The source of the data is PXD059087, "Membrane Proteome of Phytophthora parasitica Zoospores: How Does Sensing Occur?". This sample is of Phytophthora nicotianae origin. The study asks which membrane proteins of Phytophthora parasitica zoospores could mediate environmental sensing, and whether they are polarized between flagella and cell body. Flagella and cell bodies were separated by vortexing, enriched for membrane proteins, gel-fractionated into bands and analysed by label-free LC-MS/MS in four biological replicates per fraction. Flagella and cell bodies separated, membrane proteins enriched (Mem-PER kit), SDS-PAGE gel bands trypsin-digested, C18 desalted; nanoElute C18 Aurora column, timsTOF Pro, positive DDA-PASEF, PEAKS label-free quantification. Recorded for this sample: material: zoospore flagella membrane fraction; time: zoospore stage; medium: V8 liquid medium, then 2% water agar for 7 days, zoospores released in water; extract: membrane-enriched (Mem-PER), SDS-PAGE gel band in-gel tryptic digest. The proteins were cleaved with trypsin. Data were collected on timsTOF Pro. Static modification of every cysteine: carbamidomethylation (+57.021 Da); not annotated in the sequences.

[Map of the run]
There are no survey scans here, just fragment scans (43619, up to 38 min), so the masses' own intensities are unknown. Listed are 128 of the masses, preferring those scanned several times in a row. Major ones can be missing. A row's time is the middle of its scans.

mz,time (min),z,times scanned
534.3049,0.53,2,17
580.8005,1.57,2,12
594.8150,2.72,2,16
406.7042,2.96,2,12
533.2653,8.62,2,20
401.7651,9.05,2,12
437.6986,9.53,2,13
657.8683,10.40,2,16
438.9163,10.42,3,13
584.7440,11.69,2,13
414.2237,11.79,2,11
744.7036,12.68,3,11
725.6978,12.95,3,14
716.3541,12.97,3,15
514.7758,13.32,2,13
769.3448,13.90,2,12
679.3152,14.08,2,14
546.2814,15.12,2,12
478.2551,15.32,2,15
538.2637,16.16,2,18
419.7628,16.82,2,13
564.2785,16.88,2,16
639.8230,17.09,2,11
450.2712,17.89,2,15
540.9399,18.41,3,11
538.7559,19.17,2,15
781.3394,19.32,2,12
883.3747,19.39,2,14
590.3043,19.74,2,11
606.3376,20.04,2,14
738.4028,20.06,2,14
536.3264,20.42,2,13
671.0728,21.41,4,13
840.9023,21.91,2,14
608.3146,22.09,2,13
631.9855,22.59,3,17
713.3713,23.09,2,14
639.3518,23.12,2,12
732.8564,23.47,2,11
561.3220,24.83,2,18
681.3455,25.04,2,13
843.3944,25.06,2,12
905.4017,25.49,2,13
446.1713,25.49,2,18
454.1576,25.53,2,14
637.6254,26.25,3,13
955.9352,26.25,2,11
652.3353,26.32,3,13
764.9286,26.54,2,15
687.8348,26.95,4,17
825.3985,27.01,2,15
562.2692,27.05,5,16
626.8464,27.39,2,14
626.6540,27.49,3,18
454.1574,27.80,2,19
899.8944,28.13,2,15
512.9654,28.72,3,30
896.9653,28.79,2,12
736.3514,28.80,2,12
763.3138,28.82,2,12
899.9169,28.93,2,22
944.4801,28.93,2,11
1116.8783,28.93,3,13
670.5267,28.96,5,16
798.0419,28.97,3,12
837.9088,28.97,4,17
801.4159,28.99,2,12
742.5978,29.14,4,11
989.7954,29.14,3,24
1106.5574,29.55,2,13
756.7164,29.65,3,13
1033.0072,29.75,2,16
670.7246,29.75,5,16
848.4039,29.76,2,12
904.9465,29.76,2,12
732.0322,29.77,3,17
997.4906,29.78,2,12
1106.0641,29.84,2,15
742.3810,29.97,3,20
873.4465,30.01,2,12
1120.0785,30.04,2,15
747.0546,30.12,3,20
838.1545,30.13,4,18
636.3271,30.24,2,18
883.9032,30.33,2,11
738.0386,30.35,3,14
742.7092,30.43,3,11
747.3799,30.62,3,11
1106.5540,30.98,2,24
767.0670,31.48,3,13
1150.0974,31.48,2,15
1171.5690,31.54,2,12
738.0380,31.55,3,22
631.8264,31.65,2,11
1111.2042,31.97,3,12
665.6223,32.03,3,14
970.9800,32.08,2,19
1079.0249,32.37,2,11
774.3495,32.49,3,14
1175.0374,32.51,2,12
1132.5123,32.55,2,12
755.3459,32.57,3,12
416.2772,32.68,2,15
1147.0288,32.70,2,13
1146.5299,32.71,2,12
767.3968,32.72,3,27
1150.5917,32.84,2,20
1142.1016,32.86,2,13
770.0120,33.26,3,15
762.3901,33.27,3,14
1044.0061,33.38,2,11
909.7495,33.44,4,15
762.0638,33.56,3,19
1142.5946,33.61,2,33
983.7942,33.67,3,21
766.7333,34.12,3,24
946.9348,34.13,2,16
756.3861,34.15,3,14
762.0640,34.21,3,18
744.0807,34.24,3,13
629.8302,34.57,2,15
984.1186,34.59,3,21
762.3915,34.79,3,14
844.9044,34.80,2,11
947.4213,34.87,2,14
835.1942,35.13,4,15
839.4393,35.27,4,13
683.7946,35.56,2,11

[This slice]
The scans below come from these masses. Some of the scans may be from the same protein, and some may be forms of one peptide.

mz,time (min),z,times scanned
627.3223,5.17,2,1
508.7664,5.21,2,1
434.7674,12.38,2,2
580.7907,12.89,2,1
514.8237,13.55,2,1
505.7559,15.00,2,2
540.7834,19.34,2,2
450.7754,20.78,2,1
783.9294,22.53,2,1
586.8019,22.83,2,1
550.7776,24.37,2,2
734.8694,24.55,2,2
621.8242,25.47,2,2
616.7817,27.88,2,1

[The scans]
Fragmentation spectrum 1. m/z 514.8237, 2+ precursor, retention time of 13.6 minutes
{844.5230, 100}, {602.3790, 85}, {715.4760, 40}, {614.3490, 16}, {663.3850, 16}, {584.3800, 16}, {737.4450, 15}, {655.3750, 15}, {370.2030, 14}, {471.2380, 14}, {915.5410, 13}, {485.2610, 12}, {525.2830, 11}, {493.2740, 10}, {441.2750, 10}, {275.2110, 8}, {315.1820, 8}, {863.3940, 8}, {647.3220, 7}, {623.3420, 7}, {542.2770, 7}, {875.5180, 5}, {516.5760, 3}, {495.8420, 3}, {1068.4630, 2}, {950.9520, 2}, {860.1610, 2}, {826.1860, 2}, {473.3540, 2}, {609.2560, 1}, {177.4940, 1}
Proposed peptide: LAELEVVKK (99%)
Source protein: 5-methyltetrahydropteroyltriglutamate--homocysteine S-methyltransferase (L915_05555, W2H6F3)
Assigned peaks: y2 (275.21), y4 (473.35), y5 (602.38), y6 (715.48), y7 (844.52), y8 (915.54), b6 (655.38), y5-H2O (584.38), LEVV internal (441.28)

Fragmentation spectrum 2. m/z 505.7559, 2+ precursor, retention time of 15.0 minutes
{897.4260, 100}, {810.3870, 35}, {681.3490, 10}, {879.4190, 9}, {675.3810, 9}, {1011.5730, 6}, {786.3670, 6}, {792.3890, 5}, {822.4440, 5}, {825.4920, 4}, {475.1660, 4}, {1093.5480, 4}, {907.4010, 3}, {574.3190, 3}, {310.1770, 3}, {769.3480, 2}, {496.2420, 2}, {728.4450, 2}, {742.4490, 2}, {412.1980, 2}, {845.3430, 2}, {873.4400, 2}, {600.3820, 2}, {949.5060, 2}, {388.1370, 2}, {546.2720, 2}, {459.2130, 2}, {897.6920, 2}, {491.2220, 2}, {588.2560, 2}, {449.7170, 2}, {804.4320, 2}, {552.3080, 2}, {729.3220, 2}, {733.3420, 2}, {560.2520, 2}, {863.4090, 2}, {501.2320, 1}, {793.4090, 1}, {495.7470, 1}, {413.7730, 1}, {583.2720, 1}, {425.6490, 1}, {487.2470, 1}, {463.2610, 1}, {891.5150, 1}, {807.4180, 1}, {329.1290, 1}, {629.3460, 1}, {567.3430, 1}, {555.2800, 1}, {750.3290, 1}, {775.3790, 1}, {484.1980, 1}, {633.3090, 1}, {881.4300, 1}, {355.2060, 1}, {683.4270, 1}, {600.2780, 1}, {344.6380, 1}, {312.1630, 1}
Proposed peptide: ISEEELYK (99%)
Source protein: 5-methyltetrahydropteroyltriglutamate--homocysteine S-methyltransferase (L915_05555, W2H6F3)
Assigned peaks: y2 (310.18), y4 (552.31), y5 (681.35), y6 (810.39), y7 (897.43), b4 (459.21), b5 (588.26), y6-H2O (792.39), y7-H2O (879.42), b3-H2O (312.16), EEE internal (388.14)

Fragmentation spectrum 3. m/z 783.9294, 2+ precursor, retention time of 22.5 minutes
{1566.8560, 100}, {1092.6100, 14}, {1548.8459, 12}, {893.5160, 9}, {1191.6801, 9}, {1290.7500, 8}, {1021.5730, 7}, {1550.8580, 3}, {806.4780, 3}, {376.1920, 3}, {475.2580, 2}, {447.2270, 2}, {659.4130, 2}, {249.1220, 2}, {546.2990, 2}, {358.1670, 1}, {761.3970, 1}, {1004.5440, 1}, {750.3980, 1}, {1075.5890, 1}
Proposed peptide: EFVVAQSFTSKPVK (99%)
Source protein: 5-methyltetrahydropteroyltriglutamate--homocysteine S-methyltransferase (L915_05555, W2H6F3)
Assigned peaks: y6 (659.41), y7 (806.48), y8 (893.52), y9 (1021.57), y10 (1092.61), y11 (1191.68), y12 (1290.75), b3 (376.19), b4 (475.26), b5 (546.30), y9-NH3 (1004.54), y10-NH3 (1075.59), a2 (249.12), precursor (1566.86)

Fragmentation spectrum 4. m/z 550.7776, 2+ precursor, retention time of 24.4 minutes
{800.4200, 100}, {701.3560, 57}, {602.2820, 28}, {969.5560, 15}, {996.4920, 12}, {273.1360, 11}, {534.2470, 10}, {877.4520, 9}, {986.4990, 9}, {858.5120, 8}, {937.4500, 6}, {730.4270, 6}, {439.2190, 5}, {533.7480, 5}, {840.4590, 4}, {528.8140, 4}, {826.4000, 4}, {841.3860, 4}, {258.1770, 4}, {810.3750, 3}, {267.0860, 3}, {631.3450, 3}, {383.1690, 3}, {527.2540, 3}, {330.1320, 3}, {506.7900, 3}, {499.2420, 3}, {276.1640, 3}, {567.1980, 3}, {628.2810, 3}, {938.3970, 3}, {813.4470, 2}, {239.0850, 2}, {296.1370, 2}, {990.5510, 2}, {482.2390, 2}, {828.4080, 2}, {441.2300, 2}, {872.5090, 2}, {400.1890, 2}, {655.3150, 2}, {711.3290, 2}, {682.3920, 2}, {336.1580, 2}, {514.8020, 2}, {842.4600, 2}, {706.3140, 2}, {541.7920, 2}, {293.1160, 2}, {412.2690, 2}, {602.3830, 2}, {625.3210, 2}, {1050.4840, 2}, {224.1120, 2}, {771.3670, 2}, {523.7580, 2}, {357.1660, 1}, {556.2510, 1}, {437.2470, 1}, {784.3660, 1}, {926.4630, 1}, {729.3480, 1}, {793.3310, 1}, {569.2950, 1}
Proposed peptide: NWVVYYEK (99%)
Source protein: 5-methyltetrahydropteroyltriglutamate--homocysteine S-methyltransferase (L915_05555, W2H6F3)
Assigned peaks: y3 (439.22), y4 (602.28), y5 (701.36), y6 (800.42), y7 (986.50), b3-NH3 (383.17), b4-NH3 (482.24), a2 (273.14), YE internal (293.12)

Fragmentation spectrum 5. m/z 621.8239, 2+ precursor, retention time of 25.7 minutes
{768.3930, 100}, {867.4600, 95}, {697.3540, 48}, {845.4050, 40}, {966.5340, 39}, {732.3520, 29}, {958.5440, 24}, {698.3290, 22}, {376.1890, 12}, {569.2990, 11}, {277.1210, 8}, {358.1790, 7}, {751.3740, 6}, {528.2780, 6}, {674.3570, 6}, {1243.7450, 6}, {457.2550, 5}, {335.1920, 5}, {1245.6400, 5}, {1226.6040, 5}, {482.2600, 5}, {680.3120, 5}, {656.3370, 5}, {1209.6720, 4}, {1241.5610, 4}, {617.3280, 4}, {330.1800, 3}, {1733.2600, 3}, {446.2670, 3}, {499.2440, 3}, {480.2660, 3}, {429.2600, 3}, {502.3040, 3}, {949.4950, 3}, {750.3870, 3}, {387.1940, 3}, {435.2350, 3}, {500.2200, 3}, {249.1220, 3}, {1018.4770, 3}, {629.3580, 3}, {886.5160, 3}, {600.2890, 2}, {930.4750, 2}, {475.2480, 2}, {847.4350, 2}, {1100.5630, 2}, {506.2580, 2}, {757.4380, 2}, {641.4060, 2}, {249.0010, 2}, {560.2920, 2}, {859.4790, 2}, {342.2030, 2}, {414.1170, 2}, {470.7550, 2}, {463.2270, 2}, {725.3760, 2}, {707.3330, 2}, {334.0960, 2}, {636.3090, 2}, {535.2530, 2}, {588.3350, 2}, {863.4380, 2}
Compared with scan 3, the neutral mass is about 324.21 Da lighter. Shared peaks include that scan's b3 and b4. Shifted by that mass: that scan's y7 to 482.26 (y4 here), y8 to 569.30 (y5 here), y9 to 697.35 (y6 here), y10 to 768.39 (y7 here), y11 to 867.46 (y8 here).
Proposed peptide: EFVVAQSFTSK (99%)
Source protein: 5-methyltetrahydropteroyltriglutamate--homocysteine S-methyltransferase (L915_05555, W2H6F3)
Assigned peaks: y3 (335.19), y4 (482.26), y5 (569.30), y6 (697.35), y7 (768.39), y8 (867.46), y9 (966.53), b2 (277.12), b3 (376.19), b4 (475.25), b6 (674.36), y7-H2O (750.39), y7-NH3 (751.37), y9-NH3 (949.50), b3-H2O (358.18), b4-H2O (457.26), b5-H2O (528.28), b6-H2O (656.34), a2 (249.12)

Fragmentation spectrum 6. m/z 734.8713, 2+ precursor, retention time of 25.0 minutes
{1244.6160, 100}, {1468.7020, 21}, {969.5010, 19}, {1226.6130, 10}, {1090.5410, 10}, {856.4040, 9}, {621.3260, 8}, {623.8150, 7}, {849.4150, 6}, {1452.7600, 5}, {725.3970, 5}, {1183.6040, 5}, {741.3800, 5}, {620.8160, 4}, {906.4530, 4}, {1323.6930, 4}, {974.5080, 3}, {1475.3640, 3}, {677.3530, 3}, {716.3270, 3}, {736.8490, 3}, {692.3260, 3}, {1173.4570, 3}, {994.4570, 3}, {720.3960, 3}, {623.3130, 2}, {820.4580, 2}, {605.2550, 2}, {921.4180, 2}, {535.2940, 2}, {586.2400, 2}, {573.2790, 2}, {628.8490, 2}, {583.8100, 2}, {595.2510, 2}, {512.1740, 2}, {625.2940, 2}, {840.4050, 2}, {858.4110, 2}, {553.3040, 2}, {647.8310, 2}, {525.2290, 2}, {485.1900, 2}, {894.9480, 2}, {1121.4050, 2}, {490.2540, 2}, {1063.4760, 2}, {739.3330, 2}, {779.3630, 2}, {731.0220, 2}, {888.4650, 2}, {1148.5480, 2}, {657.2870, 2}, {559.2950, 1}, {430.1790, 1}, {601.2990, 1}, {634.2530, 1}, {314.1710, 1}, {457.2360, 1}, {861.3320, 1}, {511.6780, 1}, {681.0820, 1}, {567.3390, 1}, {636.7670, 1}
Proposed peptide: [-17.0265]-QLPGPSGEVSQATSK (90%)
Source protein: Vacuolar protein sorting-associated protein 33A (L914_20486, W2M923)
Assigned peaks: y6 (621.33), y7 (720.40), y8 (849.42), y9 (906.45), y11 (1090.54), y13 (1244.62), y13-H2O (1226.61), PGPSGE internal (525.23)

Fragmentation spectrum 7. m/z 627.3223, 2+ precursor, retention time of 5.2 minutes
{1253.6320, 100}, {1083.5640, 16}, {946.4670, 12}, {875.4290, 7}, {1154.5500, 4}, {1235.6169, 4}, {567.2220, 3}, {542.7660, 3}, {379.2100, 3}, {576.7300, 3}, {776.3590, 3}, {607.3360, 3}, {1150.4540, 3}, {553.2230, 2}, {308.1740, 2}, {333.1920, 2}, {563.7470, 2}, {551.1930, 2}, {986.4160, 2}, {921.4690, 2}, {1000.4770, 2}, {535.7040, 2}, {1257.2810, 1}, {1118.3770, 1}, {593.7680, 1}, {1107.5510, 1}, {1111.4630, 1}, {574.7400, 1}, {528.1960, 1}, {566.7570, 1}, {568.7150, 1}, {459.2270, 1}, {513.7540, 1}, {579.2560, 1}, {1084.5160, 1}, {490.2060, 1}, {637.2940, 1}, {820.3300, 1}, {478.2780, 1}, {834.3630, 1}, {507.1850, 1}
Proposed peptide: VAHAVEEANWK (99%)
Source protein: 5-methyltetrahydropteroyltriglutamate--homocysteine S-methyltransferase (L915_05555, W2H6F3)
Assigned peaks: y2 (333.19), y6 (776.36), y7 (875.43), y8 (946.47), b3 (308.17), b4 (379.21), b5 (478.28), precursor (1253.63)

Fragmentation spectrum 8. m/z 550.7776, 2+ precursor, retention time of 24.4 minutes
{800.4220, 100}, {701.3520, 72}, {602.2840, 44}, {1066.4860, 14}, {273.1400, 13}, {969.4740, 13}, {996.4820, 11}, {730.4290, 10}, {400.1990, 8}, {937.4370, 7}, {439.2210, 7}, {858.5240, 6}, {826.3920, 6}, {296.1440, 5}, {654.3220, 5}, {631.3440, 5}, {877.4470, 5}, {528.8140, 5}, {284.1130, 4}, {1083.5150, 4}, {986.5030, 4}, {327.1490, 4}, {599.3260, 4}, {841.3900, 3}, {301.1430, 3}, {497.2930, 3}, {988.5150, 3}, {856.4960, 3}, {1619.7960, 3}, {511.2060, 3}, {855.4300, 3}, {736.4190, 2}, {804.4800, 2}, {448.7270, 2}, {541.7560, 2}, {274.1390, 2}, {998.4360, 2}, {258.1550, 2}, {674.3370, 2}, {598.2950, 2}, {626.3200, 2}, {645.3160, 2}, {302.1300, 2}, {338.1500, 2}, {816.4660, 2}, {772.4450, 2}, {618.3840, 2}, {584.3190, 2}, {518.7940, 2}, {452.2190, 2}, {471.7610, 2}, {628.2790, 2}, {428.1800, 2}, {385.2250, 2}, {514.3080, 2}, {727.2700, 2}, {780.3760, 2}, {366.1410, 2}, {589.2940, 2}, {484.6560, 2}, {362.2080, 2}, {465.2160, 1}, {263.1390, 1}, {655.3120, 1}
The same precursor as scan 4 and at about the same time. Recurring here: scan 4's y3, y4, y5, y6 and y7.
Proposed peptide: NWVVYYEK (99%)
Source protein: 5-methyltetrahydropteroyltriglutamate--homocysteine S-methyltransferase (L915_05555, W2H6F3)
Assigned peaks: y3 (439.22), y4 (602.28), y5 (701.35), y6 (800.42), y7 (986.50), b3 (400.20), y7-NH3 (969.47), VY internal (263.14), VVY internal (362.21), WVV internal (385.23)

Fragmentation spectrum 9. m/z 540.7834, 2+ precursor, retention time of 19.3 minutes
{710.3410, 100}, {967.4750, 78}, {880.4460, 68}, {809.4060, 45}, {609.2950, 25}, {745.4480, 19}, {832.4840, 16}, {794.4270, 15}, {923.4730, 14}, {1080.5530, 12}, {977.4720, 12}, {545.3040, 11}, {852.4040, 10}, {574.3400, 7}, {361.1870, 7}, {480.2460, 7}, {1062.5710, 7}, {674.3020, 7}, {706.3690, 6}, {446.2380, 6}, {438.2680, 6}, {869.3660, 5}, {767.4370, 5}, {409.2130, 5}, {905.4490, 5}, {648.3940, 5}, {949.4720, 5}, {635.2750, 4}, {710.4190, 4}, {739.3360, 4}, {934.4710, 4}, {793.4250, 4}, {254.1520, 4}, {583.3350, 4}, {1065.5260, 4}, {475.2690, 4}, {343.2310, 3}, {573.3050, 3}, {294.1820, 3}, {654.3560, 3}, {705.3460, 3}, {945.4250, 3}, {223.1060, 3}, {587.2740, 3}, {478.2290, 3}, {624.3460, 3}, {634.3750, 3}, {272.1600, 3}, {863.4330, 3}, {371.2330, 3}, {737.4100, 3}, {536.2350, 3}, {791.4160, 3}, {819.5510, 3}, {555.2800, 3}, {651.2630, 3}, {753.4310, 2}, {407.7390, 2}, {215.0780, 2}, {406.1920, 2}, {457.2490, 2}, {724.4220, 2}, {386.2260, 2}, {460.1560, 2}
Proposed peptide: LSAVTEADFK (99%)
Source protein: 5-methyltetrahydropteroyltriglutamate--homocysteine S-methyltransferase (L915_05555, W2H6F3)
Assigned peaks: y2 (294.18), y3 (409.21), y4 (480.25), y5 (609.30), y6 (710.34), y7 (809.41), y8 (880.45), y9 (967.48), b3 (272.16), b4 (371.23), y9-H2O (949.47), b3-H2O (254.15), b7-H2O (654.36)

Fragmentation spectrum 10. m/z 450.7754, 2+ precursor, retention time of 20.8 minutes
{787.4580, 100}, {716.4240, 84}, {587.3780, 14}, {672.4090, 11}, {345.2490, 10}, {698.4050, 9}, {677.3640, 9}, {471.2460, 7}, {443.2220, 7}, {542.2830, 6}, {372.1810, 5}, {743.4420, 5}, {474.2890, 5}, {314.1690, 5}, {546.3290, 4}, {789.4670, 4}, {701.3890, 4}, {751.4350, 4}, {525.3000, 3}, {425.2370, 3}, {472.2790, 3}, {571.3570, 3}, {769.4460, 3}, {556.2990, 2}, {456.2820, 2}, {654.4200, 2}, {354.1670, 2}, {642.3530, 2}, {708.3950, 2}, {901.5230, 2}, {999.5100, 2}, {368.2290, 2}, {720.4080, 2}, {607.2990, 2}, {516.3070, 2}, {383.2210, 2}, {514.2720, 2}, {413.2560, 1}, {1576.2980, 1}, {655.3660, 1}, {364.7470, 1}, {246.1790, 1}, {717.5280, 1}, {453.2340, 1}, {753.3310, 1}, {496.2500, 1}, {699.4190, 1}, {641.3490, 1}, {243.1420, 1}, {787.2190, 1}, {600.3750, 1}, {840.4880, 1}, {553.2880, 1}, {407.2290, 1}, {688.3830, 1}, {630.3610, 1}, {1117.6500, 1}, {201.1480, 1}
Compared with scan 1, this peptide measures about 128.10 Da lighter. The peaks in common include that scan's b6. Moved by the same mass: scan 1's y4 to 345.25 (y3 here), y5 to 474.29 (y4 here), y6 to 587.38 (y5 here), y7 to 716.42 (y6 here), y8 to 787.46 (y7 here).
Proposed peptide: LAELEVVK (99%)
Source protein: 5-methyltetrahydropteroyltriglutamate--homocysteine S-methyltransferase (L915_05555, W2H6F3)
Assigned peaks: y2 (246.18), y3 (345.25), y4 (474.29), y5 (587.38), y6 (716.42), y7 (787.46), b3 (314.17), b5 (556.30), b6 (655.37), y4-H2O (456.28), y6-H2O (698.41), y7-H2O (769.45), ELEV internal (471.25)

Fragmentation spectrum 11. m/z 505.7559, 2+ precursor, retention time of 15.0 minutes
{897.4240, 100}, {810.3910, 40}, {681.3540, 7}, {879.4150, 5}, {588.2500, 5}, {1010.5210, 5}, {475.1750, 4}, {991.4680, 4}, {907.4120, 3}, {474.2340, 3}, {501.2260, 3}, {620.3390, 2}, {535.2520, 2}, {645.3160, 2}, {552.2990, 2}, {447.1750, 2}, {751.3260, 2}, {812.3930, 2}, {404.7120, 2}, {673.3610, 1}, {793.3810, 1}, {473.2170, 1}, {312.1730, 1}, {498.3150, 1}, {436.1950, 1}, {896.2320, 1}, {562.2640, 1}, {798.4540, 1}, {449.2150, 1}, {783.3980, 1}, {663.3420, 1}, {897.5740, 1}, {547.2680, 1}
Same precursor as scan 2 and at about the same time. Shared peaks include that scan's b5, y4, y5, y6 and y7.
Proposed peptide: ISEEELYK (99%)
Source protein: 5-methyltetrahydropteroyltriglutamate--homocysteine S-methyltransferase (L915_05555, W2H6F3)
Assigned peaks: y4 (552.30), y5 (681.35), y6 (810.39), y7 (897.42), y7^2 (449.22), b5 (588.25), y5-H2O (663.34), y7-H2O (879.42)

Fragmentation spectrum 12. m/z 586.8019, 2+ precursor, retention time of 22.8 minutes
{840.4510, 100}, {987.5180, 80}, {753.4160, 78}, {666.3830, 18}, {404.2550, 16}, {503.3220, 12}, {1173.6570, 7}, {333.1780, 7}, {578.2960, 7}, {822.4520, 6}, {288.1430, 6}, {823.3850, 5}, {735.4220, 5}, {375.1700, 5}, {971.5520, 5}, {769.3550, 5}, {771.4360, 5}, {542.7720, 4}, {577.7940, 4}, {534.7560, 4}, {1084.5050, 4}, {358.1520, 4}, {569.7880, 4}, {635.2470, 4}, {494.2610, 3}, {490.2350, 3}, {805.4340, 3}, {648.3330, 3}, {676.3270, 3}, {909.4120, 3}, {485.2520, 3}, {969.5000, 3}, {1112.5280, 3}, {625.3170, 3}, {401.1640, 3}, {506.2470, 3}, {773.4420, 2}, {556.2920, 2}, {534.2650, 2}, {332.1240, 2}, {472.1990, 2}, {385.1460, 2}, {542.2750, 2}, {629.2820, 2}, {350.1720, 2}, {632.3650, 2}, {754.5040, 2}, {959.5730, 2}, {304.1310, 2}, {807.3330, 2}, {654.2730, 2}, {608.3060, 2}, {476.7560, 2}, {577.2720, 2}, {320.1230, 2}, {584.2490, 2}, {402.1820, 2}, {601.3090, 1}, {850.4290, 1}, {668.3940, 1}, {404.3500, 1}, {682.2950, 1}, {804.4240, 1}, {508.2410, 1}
Proposed peptide: ANFSSYVASVK (99%)
Source protein: 5-methyltetrahydropteroyltriglutamate--homocysteine S-methyltransferase (L915_05555, W2H6F3)
Assigned peaks: y4 (404.26), y5 (503.32), y6 (666.38), y7 (753.42), y8 (840.45), y9 (987.52), y9^2 (494.26), b7 (769.36), y9-H2O (969.50), y9-H2O^2 (485.25), y10-H2O^2 (542.28), y10-NH3^2 (542.77), b4-H2O (402.18), b9-H2O (909.41), precursor-H2O^2 (577.79), precursor-NH3^2 (578.30), SYV internal (350.17)

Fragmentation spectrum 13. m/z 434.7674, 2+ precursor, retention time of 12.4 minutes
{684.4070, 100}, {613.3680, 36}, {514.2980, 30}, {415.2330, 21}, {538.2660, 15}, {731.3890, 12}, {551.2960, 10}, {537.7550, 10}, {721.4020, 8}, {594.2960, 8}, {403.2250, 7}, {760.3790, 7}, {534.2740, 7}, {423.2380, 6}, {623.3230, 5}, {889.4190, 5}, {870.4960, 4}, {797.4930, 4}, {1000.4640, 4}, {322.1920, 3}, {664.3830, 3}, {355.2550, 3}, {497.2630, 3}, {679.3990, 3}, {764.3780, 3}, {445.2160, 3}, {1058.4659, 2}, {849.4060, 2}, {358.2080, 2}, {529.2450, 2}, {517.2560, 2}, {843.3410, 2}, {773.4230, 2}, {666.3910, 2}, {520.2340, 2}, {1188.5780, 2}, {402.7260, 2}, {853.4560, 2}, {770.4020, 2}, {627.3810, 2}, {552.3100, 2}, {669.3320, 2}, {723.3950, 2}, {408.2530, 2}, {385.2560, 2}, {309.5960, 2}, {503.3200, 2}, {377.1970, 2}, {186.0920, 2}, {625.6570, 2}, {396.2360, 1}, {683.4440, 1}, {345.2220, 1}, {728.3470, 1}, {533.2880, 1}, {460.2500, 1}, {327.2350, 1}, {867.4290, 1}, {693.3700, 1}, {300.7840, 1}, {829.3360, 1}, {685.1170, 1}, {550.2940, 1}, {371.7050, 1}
Proposed peptide: ALAVVGPNK (99%)
Source protein: 5-methyltetrahydropteroyltriglutamate--homocysteine S-methyltransferase (L915_05555, W2H6F3)
Assigned peaks: y3 (358.21), y4 (415.23), y5 (514.30), y6 (613.37), y7 (684.41), y8 (797.49), y5-NH3 (497.26)

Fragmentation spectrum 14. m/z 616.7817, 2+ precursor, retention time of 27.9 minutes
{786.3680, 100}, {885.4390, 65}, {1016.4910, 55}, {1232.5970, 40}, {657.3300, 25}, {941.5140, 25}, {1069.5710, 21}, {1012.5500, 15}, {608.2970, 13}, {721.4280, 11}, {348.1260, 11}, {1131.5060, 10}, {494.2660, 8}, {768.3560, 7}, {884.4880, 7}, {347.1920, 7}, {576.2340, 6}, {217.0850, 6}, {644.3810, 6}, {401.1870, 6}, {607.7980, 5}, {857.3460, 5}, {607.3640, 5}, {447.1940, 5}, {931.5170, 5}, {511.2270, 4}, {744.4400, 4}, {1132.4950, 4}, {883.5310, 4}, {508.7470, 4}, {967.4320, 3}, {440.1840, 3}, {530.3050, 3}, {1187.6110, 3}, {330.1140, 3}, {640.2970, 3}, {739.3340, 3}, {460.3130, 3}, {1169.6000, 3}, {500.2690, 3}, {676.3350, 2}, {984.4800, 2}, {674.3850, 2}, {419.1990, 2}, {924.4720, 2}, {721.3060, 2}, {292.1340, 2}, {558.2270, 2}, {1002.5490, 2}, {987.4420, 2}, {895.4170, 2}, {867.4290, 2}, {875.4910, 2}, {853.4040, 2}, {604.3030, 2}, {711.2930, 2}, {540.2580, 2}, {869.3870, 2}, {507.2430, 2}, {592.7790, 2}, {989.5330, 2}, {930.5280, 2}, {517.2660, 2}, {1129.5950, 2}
Proposed peptide: TDMVEYFAEK (99%)
Source protein: 5-methyltetrahydropteroyltriglutamate--homocysteine S-methyltransferase (L915_05555, W2H6F3)
Assigned peaks: y3 (347.19), y4 (494.27), y5 (657.33), y6 (786.37), y7 (885.44), y8 (1016.49), y8^2 (508.75), y9 (1131.51), b2 (217.09), b3 (348.13), b4 (447.19), b5 (576.23), y5-NH3 (640.30), y6-H2O (768.36), y7-H2O (867.43), b3-H2O (330.11), b5-H2O (558.23), b6-H2O (721.31), a4 (419.20), EYF internal (440.18)

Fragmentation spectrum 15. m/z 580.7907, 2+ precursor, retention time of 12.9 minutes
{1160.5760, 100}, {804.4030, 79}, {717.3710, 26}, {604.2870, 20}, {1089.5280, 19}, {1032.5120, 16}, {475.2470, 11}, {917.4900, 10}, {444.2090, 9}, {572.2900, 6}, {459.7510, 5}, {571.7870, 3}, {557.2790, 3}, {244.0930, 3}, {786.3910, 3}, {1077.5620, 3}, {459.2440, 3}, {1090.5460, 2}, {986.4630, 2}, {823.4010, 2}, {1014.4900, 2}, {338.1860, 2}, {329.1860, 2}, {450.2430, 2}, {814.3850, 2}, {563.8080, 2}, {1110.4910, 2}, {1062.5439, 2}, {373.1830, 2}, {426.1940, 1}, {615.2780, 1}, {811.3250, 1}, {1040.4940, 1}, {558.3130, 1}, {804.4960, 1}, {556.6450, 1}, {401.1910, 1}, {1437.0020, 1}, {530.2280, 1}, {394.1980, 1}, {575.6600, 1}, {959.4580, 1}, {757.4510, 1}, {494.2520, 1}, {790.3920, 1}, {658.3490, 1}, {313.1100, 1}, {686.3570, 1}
Proposed peptide: AGDISLEHYR (99%)
Source protein: 5-methyltetrahydropteroyltriglutamate--homocysteine S-methyltransferase (L915_05555, W2H6F3)
Assigned peaks: y2 (338.19), y3 (475.25), y4 (604.29), y5 (717.37), y6 (804.40), y7 (917.49), y7^2 (459.24), y8 (1032.51), y9 (1089.53), b3 (244.09), b5 (444.21), b8 (823.40), b9 (986.46), y6-H2O (786.39), y6-NH3^2 (394.20), y7-H2O^2 (450.24), y8-H2O (1014.49), b5-H2O (426.19), precursor-H2O^2 (571.79), precursor (1160.58)

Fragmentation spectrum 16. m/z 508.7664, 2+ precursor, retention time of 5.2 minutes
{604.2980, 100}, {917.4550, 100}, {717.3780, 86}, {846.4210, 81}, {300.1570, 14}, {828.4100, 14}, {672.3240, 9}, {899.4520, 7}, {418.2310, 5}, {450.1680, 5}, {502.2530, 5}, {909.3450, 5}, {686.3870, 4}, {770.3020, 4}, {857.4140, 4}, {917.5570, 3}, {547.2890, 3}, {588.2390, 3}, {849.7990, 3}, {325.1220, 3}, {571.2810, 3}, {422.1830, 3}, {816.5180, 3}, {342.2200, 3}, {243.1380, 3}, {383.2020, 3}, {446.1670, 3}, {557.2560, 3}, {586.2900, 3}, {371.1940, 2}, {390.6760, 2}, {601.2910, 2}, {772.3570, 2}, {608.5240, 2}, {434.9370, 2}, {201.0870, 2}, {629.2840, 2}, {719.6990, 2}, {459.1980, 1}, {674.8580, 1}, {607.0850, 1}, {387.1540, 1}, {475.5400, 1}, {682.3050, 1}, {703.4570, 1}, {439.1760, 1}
Proposed peptide: VAEIGEEAAK (99%)
Source protein: 5-methyltetrahydropteroyltriglutamate--homocysteine S-methyltransferase (L915_05555, W2H6F3)
Assigned peaks: y4 (418.23), y6 (604.30), y7 (717.38), y8 (846.42), y9 (917.46), b3 (300.16), y6-H2O (586.29), y8-H2O (828.41), y9-H2O (899.45), AE internal (201.09), AEIG internal (371.19), GEEA internal (387.15)

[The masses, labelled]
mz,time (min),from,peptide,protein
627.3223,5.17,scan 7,VAHAVEEANWK,5-methyltetrahydropteroyltriglutamate--homocysteine S-methyltransferase (W2H6F3)
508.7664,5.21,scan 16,VAEIGEEAAK,5-methyltetrahydropteroyltriglutamate--homocysteine S-methyltransferase (W2H6F3)
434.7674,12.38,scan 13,ALAVVGPNK,5-methyltetrahydropteroyltriglutamate--homocysteine S-methyltransferase (W2H6F3)
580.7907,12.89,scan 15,AGDISLEHYR,5-methyltetrahydropteroyltriglutamate--homocysteine S-methyltransferase (W2H6F3)
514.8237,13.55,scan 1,LAELEVVKK,5-methyltetrahydropteroyltriglutamate--homocysteine S-methyltransferase (W2H6F3)
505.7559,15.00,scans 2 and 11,ISEEELYK,5-methyltetrahydropteroyltriglutamate--homocysteine S-methyltransferase (W2H6F3)
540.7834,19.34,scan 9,LSAVTEADFK,5-methyltetrahydropteroyltriglutamate--homocysteine S-methyltransferase (W2H6F3)
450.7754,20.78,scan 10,LAELEVVK,5-methyltetrahydropteroyltriglutamate--homocysteine S-methyltransferase (W2H6F3)
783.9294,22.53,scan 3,EFVVAQSFTSKPVK,5-methyltetrahydropteroyltriglutamate--homocysteine S-methyltransferase (W2H6F3)
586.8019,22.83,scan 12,ANFSSYVASVK,5-methyltetrahydropteroyltriglutamate--homocysteine S-methyltransferase (W2H6F3)
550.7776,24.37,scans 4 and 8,NWVVYYEK,5-methyltetrahydropteroyltriglutamate--homocysteine S-methyltransferase (W2H6F3)
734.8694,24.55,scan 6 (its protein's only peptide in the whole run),[-17.0265]-QLPGPSGEVSQATSK,Vacuolar protein sorting-associated protein 33A (W2M923) (rests on one peptide)
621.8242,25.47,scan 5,EFVVAQSFTSK,5-methyltetrahydropteroyltriglutamate--homocysteine S-methyltransferase (W2H6F3)
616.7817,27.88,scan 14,TDMVEYFAEK,5-methyltetrahydropteroyltriglutamate--homocysteine S-methyltransferase (W2H6F3)

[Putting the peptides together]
- Scans 1, 2, 3, 4, 5, 7, 8, 9, 10, 11, 12, 13, 14, 15 and 16: 13 peptides of 5-methyltetrahydropteroyltriglutamate--homocysteine S-methyltransferase (L915_05555, W2H6F3). These scans cover residues 32-50, 133-143, 145-153, 366-384, 393-400, 411-420, 462-471, 501-510 and 549-562 of its 767 residues.